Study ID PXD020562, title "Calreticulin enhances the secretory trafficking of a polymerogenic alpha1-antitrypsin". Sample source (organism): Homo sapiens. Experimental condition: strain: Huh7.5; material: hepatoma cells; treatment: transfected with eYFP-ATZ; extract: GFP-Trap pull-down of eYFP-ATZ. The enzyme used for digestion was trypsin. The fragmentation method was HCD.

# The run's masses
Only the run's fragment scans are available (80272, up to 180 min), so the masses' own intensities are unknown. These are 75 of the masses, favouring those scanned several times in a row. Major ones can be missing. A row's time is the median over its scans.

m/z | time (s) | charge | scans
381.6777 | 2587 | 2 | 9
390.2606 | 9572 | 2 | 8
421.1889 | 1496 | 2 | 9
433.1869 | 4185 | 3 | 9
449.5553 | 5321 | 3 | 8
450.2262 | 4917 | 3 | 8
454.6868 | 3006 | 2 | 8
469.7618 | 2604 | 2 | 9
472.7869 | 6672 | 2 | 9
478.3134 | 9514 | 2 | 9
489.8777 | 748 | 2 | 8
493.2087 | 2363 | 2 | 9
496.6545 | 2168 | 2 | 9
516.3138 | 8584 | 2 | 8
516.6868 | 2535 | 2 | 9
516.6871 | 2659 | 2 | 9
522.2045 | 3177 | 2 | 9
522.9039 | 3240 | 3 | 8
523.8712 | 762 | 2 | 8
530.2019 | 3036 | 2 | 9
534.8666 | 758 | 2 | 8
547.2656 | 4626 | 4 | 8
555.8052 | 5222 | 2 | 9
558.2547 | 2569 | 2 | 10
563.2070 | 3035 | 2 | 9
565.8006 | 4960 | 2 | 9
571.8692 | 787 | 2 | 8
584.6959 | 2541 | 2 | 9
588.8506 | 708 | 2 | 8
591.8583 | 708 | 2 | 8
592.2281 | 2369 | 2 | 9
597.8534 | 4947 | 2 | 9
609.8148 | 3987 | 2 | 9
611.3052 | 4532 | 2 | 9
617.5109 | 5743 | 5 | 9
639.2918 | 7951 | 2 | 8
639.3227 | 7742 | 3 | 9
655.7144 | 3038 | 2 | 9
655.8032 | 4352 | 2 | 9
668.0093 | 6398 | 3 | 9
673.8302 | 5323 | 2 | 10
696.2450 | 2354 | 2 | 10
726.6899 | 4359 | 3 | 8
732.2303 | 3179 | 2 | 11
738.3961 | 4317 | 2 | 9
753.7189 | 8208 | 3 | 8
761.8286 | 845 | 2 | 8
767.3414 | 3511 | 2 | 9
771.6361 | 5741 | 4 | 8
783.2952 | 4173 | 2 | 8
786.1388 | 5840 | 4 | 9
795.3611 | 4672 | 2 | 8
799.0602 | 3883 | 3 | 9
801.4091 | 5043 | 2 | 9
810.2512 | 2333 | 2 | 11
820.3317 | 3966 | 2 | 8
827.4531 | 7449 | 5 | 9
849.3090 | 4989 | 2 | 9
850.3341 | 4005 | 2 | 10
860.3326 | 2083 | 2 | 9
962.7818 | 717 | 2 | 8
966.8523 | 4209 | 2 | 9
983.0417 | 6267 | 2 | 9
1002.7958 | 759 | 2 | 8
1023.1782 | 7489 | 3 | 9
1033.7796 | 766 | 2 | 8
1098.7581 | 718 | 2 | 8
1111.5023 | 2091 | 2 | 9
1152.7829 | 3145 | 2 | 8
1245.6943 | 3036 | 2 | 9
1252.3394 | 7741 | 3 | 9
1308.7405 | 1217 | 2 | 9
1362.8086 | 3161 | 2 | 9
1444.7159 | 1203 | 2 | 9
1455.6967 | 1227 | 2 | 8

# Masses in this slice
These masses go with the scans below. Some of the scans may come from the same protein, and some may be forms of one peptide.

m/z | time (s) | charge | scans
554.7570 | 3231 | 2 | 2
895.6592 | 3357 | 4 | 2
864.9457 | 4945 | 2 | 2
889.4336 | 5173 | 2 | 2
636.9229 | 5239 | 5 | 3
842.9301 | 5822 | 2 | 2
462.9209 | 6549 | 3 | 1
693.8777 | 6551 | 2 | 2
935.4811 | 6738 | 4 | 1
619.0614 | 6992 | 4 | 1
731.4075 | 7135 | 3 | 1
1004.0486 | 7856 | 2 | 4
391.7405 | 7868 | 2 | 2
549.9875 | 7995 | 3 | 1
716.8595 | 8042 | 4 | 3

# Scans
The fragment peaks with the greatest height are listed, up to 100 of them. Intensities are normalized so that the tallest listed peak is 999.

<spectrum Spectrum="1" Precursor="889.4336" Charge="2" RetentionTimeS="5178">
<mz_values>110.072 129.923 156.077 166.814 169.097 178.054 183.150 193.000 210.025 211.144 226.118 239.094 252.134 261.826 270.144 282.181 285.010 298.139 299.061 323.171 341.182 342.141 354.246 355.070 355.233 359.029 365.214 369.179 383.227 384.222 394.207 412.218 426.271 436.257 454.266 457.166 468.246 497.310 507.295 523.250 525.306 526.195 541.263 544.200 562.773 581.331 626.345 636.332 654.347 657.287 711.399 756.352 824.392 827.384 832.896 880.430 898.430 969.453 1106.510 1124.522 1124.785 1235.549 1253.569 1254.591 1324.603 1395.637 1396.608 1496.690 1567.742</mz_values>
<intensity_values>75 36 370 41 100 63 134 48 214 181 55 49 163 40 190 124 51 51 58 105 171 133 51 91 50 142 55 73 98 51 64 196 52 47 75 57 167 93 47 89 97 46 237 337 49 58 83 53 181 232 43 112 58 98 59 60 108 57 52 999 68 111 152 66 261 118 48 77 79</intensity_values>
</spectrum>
Best match: LPATAAEPEAAVISN(deam)GEH (confidence 99%)
From: Hydroxymethylglutaryl-CoA synthase, cytoplasmic (HMGCS1, Q01581)
Peaks accounted for: 110.072 = H immonium, 156.077 = y1, 169.097 = PA internal, 183.150 = a2, 211.144 = b2, 252.134 = PAT-H2O internal, 270.144 = PAT internal, 282.181 = b3, 298.139 = AEP internal, 341.182 = PATA internal, 342.141 = y3, 355.233 = a4, 365.214 = b4-H2O, 369.179 = AAEP internal, 383.227 = b4, 412.218 = PATAA internal, 426.271 = a5, 436.257 = b5-H2O, 454.266 = b5, 457.166 = y4, 468.246 = PEAAV internal, 497.310 = a6, 507.295 = b6-H2O, 525.306 = b6, 526.195 = y5-H2O, 541.263 = PATAAE internal, 544.200 = y5, 562.773 = y11++, 581.331 = PEAAVI internal, 636.332 = b7-H2O, 654.347 = b7, 657.287 = y6, 756.352 = y7, 827.384 = y8, 832.896 = y17++, 880.430 = b9, 898.430 = y9, 1106.510 = y11-H2O, 1124.522 = y11, 1235.549 = y12-H2O, 1253.569 = y12, 1324.603 = y13, 1395.637 = y14, 1496.690 = y15, 1567.742 = y16

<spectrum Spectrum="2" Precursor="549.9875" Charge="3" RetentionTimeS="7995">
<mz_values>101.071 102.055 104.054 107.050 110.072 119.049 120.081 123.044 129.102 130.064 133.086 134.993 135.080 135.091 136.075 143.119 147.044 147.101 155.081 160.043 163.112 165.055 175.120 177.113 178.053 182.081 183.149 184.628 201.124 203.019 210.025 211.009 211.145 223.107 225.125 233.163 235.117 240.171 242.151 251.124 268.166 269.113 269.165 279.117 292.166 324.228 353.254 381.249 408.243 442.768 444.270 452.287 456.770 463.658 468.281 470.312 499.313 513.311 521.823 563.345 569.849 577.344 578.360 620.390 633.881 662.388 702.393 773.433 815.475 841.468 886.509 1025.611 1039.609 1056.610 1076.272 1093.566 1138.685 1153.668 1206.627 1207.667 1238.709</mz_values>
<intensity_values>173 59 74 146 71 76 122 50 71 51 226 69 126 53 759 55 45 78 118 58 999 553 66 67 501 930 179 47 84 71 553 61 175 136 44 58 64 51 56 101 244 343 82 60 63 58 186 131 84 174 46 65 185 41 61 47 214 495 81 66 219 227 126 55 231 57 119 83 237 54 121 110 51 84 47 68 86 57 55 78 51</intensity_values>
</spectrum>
Best match: IPGLLSPHPLLQLSY (confidence 99%)
From: Fatty acid synthase (FASN, P49327)
Peaks accounted for: 101.071 = Q immonium, 110.072 = H immonium, 136.075 = Y immonium, 182.081 = y1, 183.149 = a2, 211.145 = b2, 240.171 = a3, 268.166 = b3, 269.113 = y2, 324.228 = PLL internal, 353.254 = a4, 381.249 = b4, 408.243 = b8++, 452.287 = PLLQ internal, 456.770 = b9++, 468.281 = PGLLS internal, 513.311 = b10++, 569.849 = b11++, 633.881 = b12++, 815.475 = b8, 1025.611 = b10, 1138.685 = b11

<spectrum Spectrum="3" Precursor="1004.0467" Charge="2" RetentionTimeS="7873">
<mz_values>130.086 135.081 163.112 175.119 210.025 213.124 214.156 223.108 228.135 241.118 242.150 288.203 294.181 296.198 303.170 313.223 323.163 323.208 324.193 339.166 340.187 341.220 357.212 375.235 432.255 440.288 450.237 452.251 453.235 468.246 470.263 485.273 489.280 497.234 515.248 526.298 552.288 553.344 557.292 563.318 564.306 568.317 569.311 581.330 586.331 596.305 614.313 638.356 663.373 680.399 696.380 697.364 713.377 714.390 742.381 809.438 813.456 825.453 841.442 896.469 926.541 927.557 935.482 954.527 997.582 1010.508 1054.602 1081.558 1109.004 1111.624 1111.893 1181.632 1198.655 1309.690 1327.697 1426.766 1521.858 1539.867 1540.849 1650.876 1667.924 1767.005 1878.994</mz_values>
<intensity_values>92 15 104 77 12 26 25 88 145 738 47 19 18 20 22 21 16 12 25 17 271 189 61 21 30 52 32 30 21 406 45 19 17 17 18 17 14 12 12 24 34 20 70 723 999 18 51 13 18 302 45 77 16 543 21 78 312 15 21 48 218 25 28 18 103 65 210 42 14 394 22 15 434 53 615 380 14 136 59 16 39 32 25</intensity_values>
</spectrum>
Best match: VPPSSLVQERSFFVRMK (confidence 90%)
From: Neuronal PAS domain-containing protein 1 (NPAS1, Q99742)
Peaks accounted for: 130.086 = y1-NH3, 294.181 = b3, 341.220 = LVQ internal, 450.237 = b5-H2O, 468.246 = b5, 470.263 = LVQE internal, 563.318 = b6-H2O, 581.330 = b6, 680.399 = b7, 1181.632 = y9-H2O, 1309.690 = b12-H2O, 1327.697 = b12, 1426.766 = y11

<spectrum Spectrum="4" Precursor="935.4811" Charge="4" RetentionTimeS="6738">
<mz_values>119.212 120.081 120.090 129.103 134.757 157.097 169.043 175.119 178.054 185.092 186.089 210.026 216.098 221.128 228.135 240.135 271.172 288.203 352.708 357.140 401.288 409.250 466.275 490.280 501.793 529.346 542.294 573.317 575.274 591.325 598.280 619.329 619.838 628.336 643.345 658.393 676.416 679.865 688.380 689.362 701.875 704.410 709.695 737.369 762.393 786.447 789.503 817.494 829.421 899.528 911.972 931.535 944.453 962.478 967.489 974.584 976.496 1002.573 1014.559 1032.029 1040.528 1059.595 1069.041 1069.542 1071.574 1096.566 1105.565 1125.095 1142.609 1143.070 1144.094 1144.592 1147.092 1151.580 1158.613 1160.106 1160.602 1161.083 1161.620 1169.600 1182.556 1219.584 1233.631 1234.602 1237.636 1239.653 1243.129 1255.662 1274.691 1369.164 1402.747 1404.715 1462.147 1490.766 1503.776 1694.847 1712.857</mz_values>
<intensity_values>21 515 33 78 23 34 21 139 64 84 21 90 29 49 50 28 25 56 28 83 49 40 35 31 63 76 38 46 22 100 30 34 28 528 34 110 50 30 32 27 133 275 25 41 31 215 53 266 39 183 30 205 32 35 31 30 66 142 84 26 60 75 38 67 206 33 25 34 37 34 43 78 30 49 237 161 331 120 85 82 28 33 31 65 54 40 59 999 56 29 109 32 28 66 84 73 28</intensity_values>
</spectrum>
Best match: RVYATILNAGTNTDGFKEQGVTFPSGDIQEQLIR (confidence 99%)
From: Fatty acid synthase (FASN, P49327)
Peaks accounted for: 120.081 = b2-NH3++, 129.103 = GV-CO internal, 157.097 = GV internal, 175.119 = y1, 185.092 = PS internal, 186.089 = NA internal, 216.098 = TN internal, 228.135 = LN internal, 271.172 = y2-NH3, 288.203 = y2, 352.708 = b6++, 357.140 = PSGD internal, 401.288 = y3, 409.250 = b7++, 466.275 = b8++, 490.280 = b4, 501.793 = b9++, 529.346 = y4, 573.317 = b5-H2O, 591.325 = b5, 598.280 = PSGDIQ internal, 619.329 = y11-H2O++, 628.336 = y11++, 658.393 = y5, 676.416 = a6, 679.865 = b13-NH3++, 688.380 = b13++, 701.875 = y12++, 704.410 = b6, 737.369 = b14-NH3++, 786.447 = y6, 789.503 = a7, 817.494 = b7, 899.528 = y7, 911.972 = b17++, 931.535 = b8, 967.489 = b18-H2O++, 974.584 = a9, 976.496 = b18++, 1002.573 = b9, 1014.559 = y8, 1032.029 = b19-NH3++, 1040.528 = b19++, 1059.595 = b10, 1069.041 = b20++, 1069.542 = b20++ 13C, 1071.574 = y9, 1096.566 = y19++, 1125.095 = y20++, 1158.613 = y10, 1160.106 = b22-H2O++, 1160.602 = b22-NH3++, 1233.631 = b23-H2O++, 1237.636 = y11-H2O, 1255.662 = y11, 1274.691 = b12, 1369.164 = y25++, 1402.747 = y12, 1404.715 = y26++, 1490.766 = b14, 1503.776 = y13, 1694.847 = b16

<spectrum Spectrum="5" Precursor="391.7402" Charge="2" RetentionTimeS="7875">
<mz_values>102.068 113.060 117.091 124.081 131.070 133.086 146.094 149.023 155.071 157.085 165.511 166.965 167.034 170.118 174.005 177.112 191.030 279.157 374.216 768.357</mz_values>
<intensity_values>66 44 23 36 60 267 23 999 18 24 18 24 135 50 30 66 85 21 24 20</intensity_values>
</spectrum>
Best match: not identified

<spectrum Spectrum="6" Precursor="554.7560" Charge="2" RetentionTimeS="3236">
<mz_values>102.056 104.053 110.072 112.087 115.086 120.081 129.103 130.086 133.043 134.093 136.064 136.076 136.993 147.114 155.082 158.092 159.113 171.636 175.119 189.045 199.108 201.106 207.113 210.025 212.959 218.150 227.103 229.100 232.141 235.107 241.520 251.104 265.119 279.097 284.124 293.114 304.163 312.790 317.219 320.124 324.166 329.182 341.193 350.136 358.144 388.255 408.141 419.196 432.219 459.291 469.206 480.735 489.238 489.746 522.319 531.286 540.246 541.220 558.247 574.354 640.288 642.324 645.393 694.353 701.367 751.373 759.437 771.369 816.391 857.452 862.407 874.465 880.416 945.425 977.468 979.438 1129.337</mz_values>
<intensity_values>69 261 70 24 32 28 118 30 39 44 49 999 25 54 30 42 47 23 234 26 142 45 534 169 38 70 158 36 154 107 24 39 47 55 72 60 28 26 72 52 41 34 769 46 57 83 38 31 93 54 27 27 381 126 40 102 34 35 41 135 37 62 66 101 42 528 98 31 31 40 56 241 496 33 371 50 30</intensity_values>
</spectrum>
Best match: MPEGYVQER (confidence 99%)
From: Green fluorescent protein (GFP, P42212, Aequorea victoria)
Peaks accounted for: 102.056 = E immonium, 104.053 = M immonium, 112.087 = R-NH3 immonium, 136.076 = Y immonium, 158.092 = y1-NH3, 175.119 = y1, 199.108 = PE-CO internal, 201.106 = a2, 227.103 = PE internal, 229.100 = b2, 284.124 = PEG internal, 304.163 = y2, 350.136 = EGY internal, 358.144 = b3, 432.219 = y3, 489.238 = y8++, 531.286 = y4, 694.353 = y5, 751.373 = y6, 862.407 = y7-H2O, 880.416 = y7, 977.468 = y8

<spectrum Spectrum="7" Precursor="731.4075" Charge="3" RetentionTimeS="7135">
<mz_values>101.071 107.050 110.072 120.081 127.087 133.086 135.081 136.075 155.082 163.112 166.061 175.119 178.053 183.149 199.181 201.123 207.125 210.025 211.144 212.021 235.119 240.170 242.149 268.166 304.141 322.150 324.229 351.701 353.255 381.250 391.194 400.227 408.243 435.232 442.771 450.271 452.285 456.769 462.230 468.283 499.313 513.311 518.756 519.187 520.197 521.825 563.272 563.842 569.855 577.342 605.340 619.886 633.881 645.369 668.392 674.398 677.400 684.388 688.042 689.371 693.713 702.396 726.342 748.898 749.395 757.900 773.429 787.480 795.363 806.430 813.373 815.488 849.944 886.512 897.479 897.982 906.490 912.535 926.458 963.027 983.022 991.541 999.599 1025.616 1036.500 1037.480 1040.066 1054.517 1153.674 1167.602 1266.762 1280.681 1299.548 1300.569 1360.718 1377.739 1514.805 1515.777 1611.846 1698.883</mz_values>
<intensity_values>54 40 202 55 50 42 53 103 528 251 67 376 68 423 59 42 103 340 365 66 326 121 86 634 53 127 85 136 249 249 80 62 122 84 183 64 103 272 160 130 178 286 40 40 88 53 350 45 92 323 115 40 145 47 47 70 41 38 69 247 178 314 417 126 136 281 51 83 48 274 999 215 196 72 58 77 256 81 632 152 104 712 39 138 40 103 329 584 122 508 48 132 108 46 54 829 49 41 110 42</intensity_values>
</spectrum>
Relative to scan 2, the neutral mass is about 544.26 Da heavier. The peaks in common include scan 2's b3, b4, b8++, b9++, b10, b10++, b11++ and b12++. Shifted by that mass: scan 2's y1 to 726.342 (y6 here), y2 to 813.373 (y7 here).
Best match: IPGLLSPHPLLQLSYTATDR (confidence 99%)
From: Fatty acid synthase (FASN, P49327)
Peaks accounted for: 101.071 = Q immonium, 110.072 = H immonium, 127.087 = PG-CO internal, 136.075 = Y immonium, 155.082 = PG internal, 175.119 = y1, 183.149 = a2, 201.123 = LS internal, 207.125 = PH-CO internal, 211.144 = b2, 235.119 = PH internal, 240.170 = a3, 242.149 = LQ internal, 268.166 = b3, 304.141 = SPH-H2O internal, 322.150 = SPH internal, 324.229 = PLL internal, 353.255 = a4, 381.250 = b4, 391.194 = y3, 408.243 = b8++, 435.232 = LSPH internal, 452.285 = PLLQ internal, 456.769 = b9++, 462.230 = y4, 468.283 = PGLLS internal, 513.311 = b10++, 518.756 = y9-H2O++, 569.855 = b11++, 633.881 = b12++, 689.371 = y12++, 693.713 = y19+++, 726.342 = y6, 748.898 = y13-H2O++, 749.395 = y13-NH3++, 757.900 = y13++, 795.363 = y7-H2O, 806.430 = y14++, 813.373 = y7, 849.944 = y15++, 897.479 = y16-H2O++, 897.982 = y16-NH3++, 906.490 = y16++, 912.535 = b9, 926.458 = y8, 963.027 = y17++, 983.022 = y18-NH3++, 991.541 = y18++, 1025.616 = b10, 1036.500 = y9-H2O, 1040.066 = y19++, 1054.517 = y9, 1167.602 = y10, 1266.762 = b12, 1280.681 = y11, 1360.718 = y12-NH3, 1377.739 = y12, 1514.805 = y13, 1611.846 = y14, 1698.883 = y15

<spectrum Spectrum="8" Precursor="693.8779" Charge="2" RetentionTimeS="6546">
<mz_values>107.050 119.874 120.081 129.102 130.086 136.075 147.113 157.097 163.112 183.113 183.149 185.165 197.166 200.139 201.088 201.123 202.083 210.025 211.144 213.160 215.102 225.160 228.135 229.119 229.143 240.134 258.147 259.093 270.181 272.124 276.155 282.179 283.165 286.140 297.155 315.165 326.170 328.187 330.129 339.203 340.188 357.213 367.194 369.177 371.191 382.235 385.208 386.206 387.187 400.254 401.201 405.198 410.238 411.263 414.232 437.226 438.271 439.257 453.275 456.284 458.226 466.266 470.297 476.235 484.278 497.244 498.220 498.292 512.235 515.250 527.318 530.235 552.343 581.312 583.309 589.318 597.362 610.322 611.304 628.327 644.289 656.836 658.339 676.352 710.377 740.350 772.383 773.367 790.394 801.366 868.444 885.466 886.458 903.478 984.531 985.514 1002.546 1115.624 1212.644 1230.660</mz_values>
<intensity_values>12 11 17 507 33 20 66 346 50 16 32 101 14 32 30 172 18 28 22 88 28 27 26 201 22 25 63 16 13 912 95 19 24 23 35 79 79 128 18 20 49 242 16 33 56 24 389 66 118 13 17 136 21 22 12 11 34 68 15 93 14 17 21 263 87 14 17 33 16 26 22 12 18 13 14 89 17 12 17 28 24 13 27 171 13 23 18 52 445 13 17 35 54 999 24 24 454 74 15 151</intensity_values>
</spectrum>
Best match: GVDLVLNSLAEEK (confidence 99%)
From: Fatty acid synthase (FASN, P49327)
Peaks accounted for: 129.102 = a2, 130.086 = y1-NH3, 147.113 = y1, 157.097 = b2, 183.113 = SL-H2O internal, 185.165 = LV-CO internal, 200.139 = LN-CO internal, 201.088 = AE internal, 201.123 = SL internal, 202.083 = NS internal, 213.160 = LV internal, 215.102 = VD internal, 228.135 = LN internal, 229.119 = DL internal, 258.147 = y2-H2O, 259.093 = EE internal, 272.124 = b3, 276.155 = y2, 297.155 = LNS-H2O internal, 315.165 = LNS internal, 328.187 = VDL internal, 330.129 = AEE internal, 357.213 = a4, 367.194 = b4-H2O, 385.208 = b4, 386.206 = NSLA internal, 387.187 = y3-H2O, 401.201 = SLAE internal, 405.198 = y3, 414.232 = VLNS internal, 456.284 = a5, 458.226 = y4-H2O, 466.266 = b5-H2O, 476.235 = y4, 484.278 = b5, 589.318 = y5, 597.362 = b6, 658.339 = y6-H2O, 676.352 = y6, 772.383 = y7-H2O, 773.367 = y7-NH3, 790.394 = y7, 885.466 = y8-H2O, 886.458 = y8-NH3, 903.478 = y8, 984.531 = y9-H2O, 985.514 = y9-NH3, 1002.546 = y9, 1115.624 = y10, 1212.644 = y11-H2O, 1230.660 = y11

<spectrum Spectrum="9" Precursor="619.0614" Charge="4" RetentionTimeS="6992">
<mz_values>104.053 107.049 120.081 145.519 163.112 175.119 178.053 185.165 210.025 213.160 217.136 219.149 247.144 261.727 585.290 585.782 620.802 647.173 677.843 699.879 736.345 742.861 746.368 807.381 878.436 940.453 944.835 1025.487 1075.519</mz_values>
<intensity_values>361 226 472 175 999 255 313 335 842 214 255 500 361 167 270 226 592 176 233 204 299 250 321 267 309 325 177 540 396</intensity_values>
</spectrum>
Best match: VFVLDEADVMIATQGHQDQSIR selected as M+1 (confidence 90%)
From: ATP-dependent RNA helicase DDX19A (DDX19A, Q9NUU7) (or a close relative)
Peaks accounted for: 104.053 = M immonium, 120.081 = F immonium, 175.119 = y1, 219.149 = a2, 247.144 = b2, 585.290 = y10++, 620.802 = y11++, 742.861 = y13++, 746.368 = y6, 940.453 = y8

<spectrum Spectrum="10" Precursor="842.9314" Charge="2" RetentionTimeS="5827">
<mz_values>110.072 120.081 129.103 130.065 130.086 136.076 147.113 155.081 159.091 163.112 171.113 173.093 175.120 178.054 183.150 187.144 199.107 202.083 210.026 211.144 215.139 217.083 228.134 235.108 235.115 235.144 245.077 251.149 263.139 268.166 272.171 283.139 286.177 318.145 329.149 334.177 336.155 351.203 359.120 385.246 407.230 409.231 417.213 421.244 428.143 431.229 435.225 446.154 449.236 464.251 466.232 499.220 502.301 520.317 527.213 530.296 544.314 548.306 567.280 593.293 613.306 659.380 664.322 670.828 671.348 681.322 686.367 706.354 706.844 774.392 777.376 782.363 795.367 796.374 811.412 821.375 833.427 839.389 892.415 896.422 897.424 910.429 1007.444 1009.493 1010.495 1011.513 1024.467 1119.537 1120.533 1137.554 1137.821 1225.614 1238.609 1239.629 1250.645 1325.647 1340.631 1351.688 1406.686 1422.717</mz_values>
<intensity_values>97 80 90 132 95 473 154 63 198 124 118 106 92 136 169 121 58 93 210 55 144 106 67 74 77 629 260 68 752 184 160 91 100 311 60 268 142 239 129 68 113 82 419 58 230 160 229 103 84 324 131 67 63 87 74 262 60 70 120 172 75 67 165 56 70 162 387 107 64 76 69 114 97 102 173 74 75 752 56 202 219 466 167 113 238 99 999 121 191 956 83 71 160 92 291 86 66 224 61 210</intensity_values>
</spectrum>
Best match: VYATILNAGTNTDGFK (confidence 99%)
From: Fatty acid synthase (FASN, P49327)
Peaks accounted for: 120.081 = F immonium, 129.103 = y1-H2O, 130.086 = y1-NH3, 136.076 = Y immonium, 147.113 = y1, 155.081 = AT-H2O internal, 173.093 = AT internal, 187.144 = TI-CO internal, 215.139 = TI internal, 217.083 = TD internal, 228.134 = LN internal, 235.108 = YA internal, 235.144 = a2, 263.139 = b2, 268.166 = ATI-H2O internal, 286.177 = ATI internal, 318.145 = YAT-H2O internal, 334.177 = b3, 336.155 = YAT internal, 351.203 = y3, 417.213 = b4-H2O, 435.225 = b4, 466.232 = y4, 520.317 = a5, 530.296 = b5-H2O, 548.306 = b5, 567.280 = y5, 681.322 = y6, 782.363 = y7, 821.375 = y8-H2O, 839.389 = y8, 892.415 = y9-H2O, 910.429 = y9, 1007.444 = y10-NH3, 1024.467 = y10, 1119.537 = y11-H2O, 1120.533 = y11-NH3, 1137.554 = y11, 1250.645 = y12, 1351.688 = y13, 1422.717 = y14
Probably mixed in: DENSVELTMAEGPYK, charge 2, m/z 841.88; its peaks: 245.077 = b2, 359.120 = b3, 407.230 = y3, 446.154 = b4, 464.251 = y4, 593.293 = y5, 795.367 = y7, 896.422 = y8

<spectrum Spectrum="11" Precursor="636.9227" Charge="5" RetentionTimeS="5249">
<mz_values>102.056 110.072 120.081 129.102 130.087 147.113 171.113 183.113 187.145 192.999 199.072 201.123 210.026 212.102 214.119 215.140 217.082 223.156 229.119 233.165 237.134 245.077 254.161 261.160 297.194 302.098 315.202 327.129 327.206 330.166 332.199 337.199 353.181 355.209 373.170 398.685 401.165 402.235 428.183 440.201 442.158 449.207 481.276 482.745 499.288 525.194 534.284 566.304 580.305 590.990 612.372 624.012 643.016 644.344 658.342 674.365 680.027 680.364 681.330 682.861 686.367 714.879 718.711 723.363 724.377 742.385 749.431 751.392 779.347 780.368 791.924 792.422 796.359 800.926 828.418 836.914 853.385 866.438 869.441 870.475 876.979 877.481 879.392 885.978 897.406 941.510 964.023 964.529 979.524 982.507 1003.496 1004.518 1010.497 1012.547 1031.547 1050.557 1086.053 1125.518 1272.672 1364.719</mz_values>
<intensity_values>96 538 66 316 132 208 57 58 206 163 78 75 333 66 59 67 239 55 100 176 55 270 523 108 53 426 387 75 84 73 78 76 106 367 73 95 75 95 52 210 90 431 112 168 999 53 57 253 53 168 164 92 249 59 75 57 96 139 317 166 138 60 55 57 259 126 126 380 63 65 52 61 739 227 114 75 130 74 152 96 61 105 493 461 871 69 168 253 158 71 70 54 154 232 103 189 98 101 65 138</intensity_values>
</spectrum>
Best match: RPTPNDDTLDEGVGLVHSNIATEHIPSPAK (confidence 99%)
From: Hydroxymethylglutaryl-CoA synthase, cytoplasmic (HMGCS1, Q01581)
Peaks accounted for: 102.056 = E immonium, 110.072 = H immonium, 129.102 = y1-H2O, 130.087 = y1-NH3, 147.113 = y1, 171.113 = GL internal, 187.145 = TL-CO internal, 199.072 = DT-H2O internal, 201.123 = y2-NH3, 212.102 = PN internal, 214.119 = GVG internal, 215.140 = TL internal, 217.082 = DT internal, 229.119 = LD internal, 237.134 = b2-NH3, 245.077 = DE internal, 254.161 = b2, 297.194 = y3-H2O, 302.098 = DEG internal, 315.202 = y3, 327.129 = PND internal, 330.166 = DTL internal, 337.199 = b3-H2O, 353.181 = PSPA internal, 355.209 = b3, 398.685 = b7++, 401.165 = DEGV internal, 402.235 = y4, 440.201 = b8-H2O++, 442.158 = PNDD internal, 449.207 = b8++, 481.276 = y5-H2O, 499.288 = y5, 534.284 = y15+++, 566.304 = b5, 590.990 = y17+++, 612.372 = y6, 624.012 = y18+++, 643.016 = y19+++, 681.330 = b6, 682.861 = y13++, 724.377 = y21+++, 742.385 = y14-H2O++, 749.431 = y7, 751.392 = y14++, 791.924 = y15-H2O++, 792.422 = y15-H2O++ 13C, 796.359 = b7, 800.926 = y15++, 876.979 = y17-H2O++, 877.481 = y17-H2O++ 13C, 879.392 = b8-H2O, 885.978 = y17++, 897.406 = b8, 964.023 = y19++, 964.529 = y19++ 13C, 979.524 = y9, 1010.497 = b9, 1050.557 = y10, 1086.053 = y21++, 1125.518 = b10, 1364.719 = y13

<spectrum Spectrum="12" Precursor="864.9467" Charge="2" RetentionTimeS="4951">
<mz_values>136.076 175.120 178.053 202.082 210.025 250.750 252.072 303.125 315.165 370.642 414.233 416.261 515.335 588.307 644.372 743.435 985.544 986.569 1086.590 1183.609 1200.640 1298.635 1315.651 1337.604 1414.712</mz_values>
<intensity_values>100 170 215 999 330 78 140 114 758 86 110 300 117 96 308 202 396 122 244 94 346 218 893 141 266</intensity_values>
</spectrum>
Best match: SNLVDNTNQVEVLQR (confidence 99%)
From: ATP-dependent RNA helicase DDX19A (DDX19A, Q9NUU7) (or a close relative)
Peaks accounted for: 175.120 = y1, 202.082 = b2, 315.165 = b3, 414.233 = b4, 416.261 = y3, 515.335 = y4, 644.372 = y5, 743.435 = y6, 985.544 = y8, 1086.590 = y9, 1183.609 = y10-NH3, 1200.640 = y10, 1298.635 = y11-NH3, 1315.651 = y11, 1414.712 = y12

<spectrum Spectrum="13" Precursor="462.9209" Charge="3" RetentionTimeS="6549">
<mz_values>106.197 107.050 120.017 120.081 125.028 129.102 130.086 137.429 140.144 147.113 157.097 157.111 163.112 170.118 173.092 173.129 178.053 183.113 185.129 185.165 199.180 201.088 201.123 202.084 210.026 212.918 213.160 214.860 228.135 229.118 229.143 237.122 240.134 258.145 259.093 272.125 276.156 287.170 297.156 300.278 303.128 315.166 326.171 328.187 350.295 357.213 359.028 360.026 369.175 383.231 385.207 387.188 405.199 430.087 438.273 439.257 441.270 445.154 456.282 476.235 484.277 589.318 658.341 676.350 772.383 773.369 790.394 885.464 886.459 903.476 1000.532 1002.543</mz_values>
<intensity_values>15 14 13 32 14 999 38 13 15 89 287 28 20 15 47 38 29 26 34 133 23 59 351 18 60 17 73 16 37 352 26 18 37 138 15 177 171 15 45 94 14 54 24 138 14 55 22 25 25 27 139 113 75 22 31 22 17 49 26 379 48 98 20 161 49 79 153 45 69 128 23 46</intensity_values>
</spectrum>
Same neutral mass as scan 8, at another charge and at about the same time. The peaks in common include that scan's y2, y3, y4, y5, y6, y7, y8 and y9.
Best match: GVDLVLNSLAEEK (confidence 99%)
From: Fatty acid synthase (FASN, P49327)
Peaks accounted for: 129.102 = a2, 130.086 = y1-NH3, 147.113 = y1, 157.097 = b2, 173.092 = AE-CO internal, 173.129 = SL-CO internal, 183.113 = SL-H2O internal, 185.129 = LA internal, 185.165 = LV-CO internal, 201.088 = AE internal, 201.123 = SL internal, 202.084 = NS internal, 213.160 = LV internal, 228.135 = LN internal, 229.118 = DL internal, 258.145 = y2-H2O, 259.093 = EE internal, 272.125 = b3, 276.156 = y2, 297.156 = LNS-H2O internal, 315.166 = LNS internal, 328.187 = VDL internal, 357.213 = a4, 385.207 = b4, 387.188 = y3-H2O, 405.199 = y3, 441.270 = DLVL internal, 456.282 = a5, 476.235 = y4, 484.277 = b5, 589.318 = y5, 658.341 = y6-H2O, 676.350 = y6, 772.383 = y7-H2O, 773.369 = y7-NH3, 790.394 = y7, 885.464 = y8-H2O, 886.459 = y8-NH3, 903.476 = y8, 1002.543 = y9

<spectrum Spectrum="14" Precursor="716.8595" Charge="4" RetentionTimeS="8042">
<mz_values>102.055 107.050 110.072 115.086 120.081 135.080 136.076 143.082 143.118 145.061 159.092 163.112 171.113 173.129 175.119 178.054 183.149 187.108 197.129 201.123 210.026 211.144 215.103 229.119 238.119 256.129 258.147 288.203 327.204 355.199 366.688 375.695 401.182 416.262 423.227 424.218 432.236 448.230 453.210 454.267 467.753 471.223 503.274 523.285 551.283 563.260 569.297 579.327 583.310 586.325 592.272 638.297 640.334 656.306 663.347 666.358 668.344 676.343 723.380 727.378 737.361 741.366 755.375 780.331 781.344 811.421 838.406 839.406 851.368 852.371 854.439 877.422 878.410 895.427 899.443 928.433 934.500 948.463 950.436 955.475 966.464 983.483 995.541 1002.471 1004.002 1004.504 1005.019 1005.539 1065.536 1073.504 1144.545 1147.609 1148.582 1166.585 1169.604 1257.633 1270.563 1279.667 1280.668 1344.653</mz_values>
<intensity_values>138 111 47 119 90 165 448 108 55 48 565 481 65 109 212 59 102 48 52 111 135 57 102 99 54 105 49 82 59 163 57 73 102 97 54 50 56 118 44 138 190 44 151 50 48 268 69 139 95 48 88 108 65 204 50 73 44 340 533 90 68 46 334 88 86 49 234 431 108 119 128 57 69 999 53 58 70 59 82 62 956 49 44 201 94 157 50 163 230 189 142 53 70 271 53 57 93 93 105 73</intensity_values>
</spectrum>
Best match: GLQC(cam)TRAAPLDSIHSLAAYYIDC(cam)IR (confidence 99%)
From: Fatty acid synthase (FASN, P49327)
Peaks accounted for: 110.072 = H immonium, 136.076 = Y immonium, 143.118 = a2, 171.113 = b2, 175.119 = y1, 288.203 = y2, 448.230 = y3, 453.210 = DSIH internal, 563.260 = y4, 663.347 = PLDSIH internal, 676.343 = y5, 741.366 = y12++, 839.406 = y6, 955.475 = b9, 1002.471 = y7, 1004.002 = y17++, 1004.504 = b19-H2O++, 1073.504 = y8, 1144.545 = y9, 1257.633 = y10, 1344.653 = y11

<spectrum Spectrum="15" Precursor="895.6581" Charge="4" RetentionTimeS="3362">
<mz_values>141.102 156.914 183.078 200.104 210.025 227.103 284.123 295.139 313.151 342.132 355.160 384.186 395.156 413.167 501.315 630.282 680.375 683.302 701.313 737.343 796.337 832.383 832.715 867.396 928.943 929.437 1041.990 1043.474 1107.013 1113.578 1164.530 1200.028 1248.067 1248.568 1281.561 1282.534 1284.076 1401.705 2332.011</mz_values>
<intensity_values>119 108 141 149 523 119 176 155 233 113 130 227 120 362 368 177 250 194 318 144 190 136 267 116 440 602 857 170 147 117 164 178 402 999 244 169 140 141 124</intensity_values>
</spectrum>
Best match: AQETEAAPSQAPADEPEPESAAAQSQEN(deam)QDTRPK (confidence 30%); or AQETEAAPSQAPADEPEPESAAAQSQENQDTRPK selected as M+1 (confidence 25%); or AQETEAAPSQAPADEPEPESAAAQ(deam)SQENQDTRPK (confidence 10%); or AQETEAAPSQAPADEPEPESAAAQSQ(deam)ENQDTRPK (confidence 10%)
From: Melanoma-associated antigen D2 (MAGED2, Q9UNF1), if the peptide is right
Fragments explained for the leading candidate: 183.078 = b2-NH3, 200.104 = b2, 227.103 = EP internal, 284.123 = PAD internal, 295.139 = PSQ-H2O internal, 313.151 = PSQ internal, 342.132 = DEP internal, 355.160 = APAD internal, 413.167 = b4-NH3, 501.315 = y4, 630.282 = b6, 683.302 = b7-H2O, 701.313 = b7, 737.343 = y13++, 832.715 = y23+++, 867.396 = b9-H2O, 929.437 = y17++, 1107.013 = y20++, 1164.530 = y21++, 1200.028 = y22++, 1248.568 = y23++, 1284.076 = y24++

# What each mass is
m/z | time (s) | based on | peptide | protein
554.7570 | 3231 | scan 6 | MPEGYVQER | GFP
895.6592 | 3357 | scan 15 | AQETEAAPSQAPADEPEPESAAAQSQEN(deam)QDTRPK (only a guess) | MAGED2, if the peptide is right
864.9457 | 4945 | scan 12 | SNLVDNTNQVEVLQR | DDX19A (or a close relative)
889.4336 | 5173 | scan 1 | LPATAAEPEAAVISN(deam)GEH | HMGCS1
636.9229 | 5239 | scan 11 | RPTPNDDTLDEGVGLVHSNIATEHIPSPAK | HMGCS1
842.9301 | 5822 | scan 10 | VYATILNAGTNTDGFK | FASN
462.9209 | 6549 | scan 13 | GVDLVLNSLAEEK | FASN
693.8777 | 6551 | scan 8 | GVDLVLNSLAEEK | FASN
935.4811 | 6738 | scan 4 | RVYATILNAGTNTDGFKEQGVTFPSGDIQEQLIR | FASN
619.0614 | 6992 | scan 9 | VFVLDEADVMIATQGHQDQSIR selected as M+1 | DDX19A (or a close relative)
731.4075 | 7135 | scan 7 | IPGLLSPHPLLQLSYTATDR | FASN
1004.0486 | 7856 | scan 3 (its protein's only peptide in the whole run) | VPPSSLVQERSFFVRMK | NPAS1 (rests on one peptide)
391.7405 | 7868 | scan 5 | not assigned | -
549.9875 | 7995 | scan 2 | IPGLLSPHPLLQLSY | FASN
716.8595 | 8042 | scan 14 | GLQC(cam)TRAAPLDSIHSLAAYYIDC(cam)IR | FASN

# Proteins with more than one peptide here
- Scans 1 and 11: 2 peptides of Hydroxymethylglutaryl-CoA synthase, cytoplasmic (HMGCS1, Q01581). These scans cover residues 469-498 and 503-520 of its 520 residues.
- Scans 2, 4, 7, 8, 10, 13 and 14: 6 peptides of Fatty acid synthase (FASN, P49327). These scans cover residues 241-274, 1256-1275, 1740-1752 and 2270-2294 of its 2511 residues.
- Scans 9 and 12: 2 peptides of ATP-dependent RNA helicase DDX19A (DDX19A, Q9NUU7). These scans cover residues 67-81 and 237-258 of its 478 residues. Each could also come from a close relative.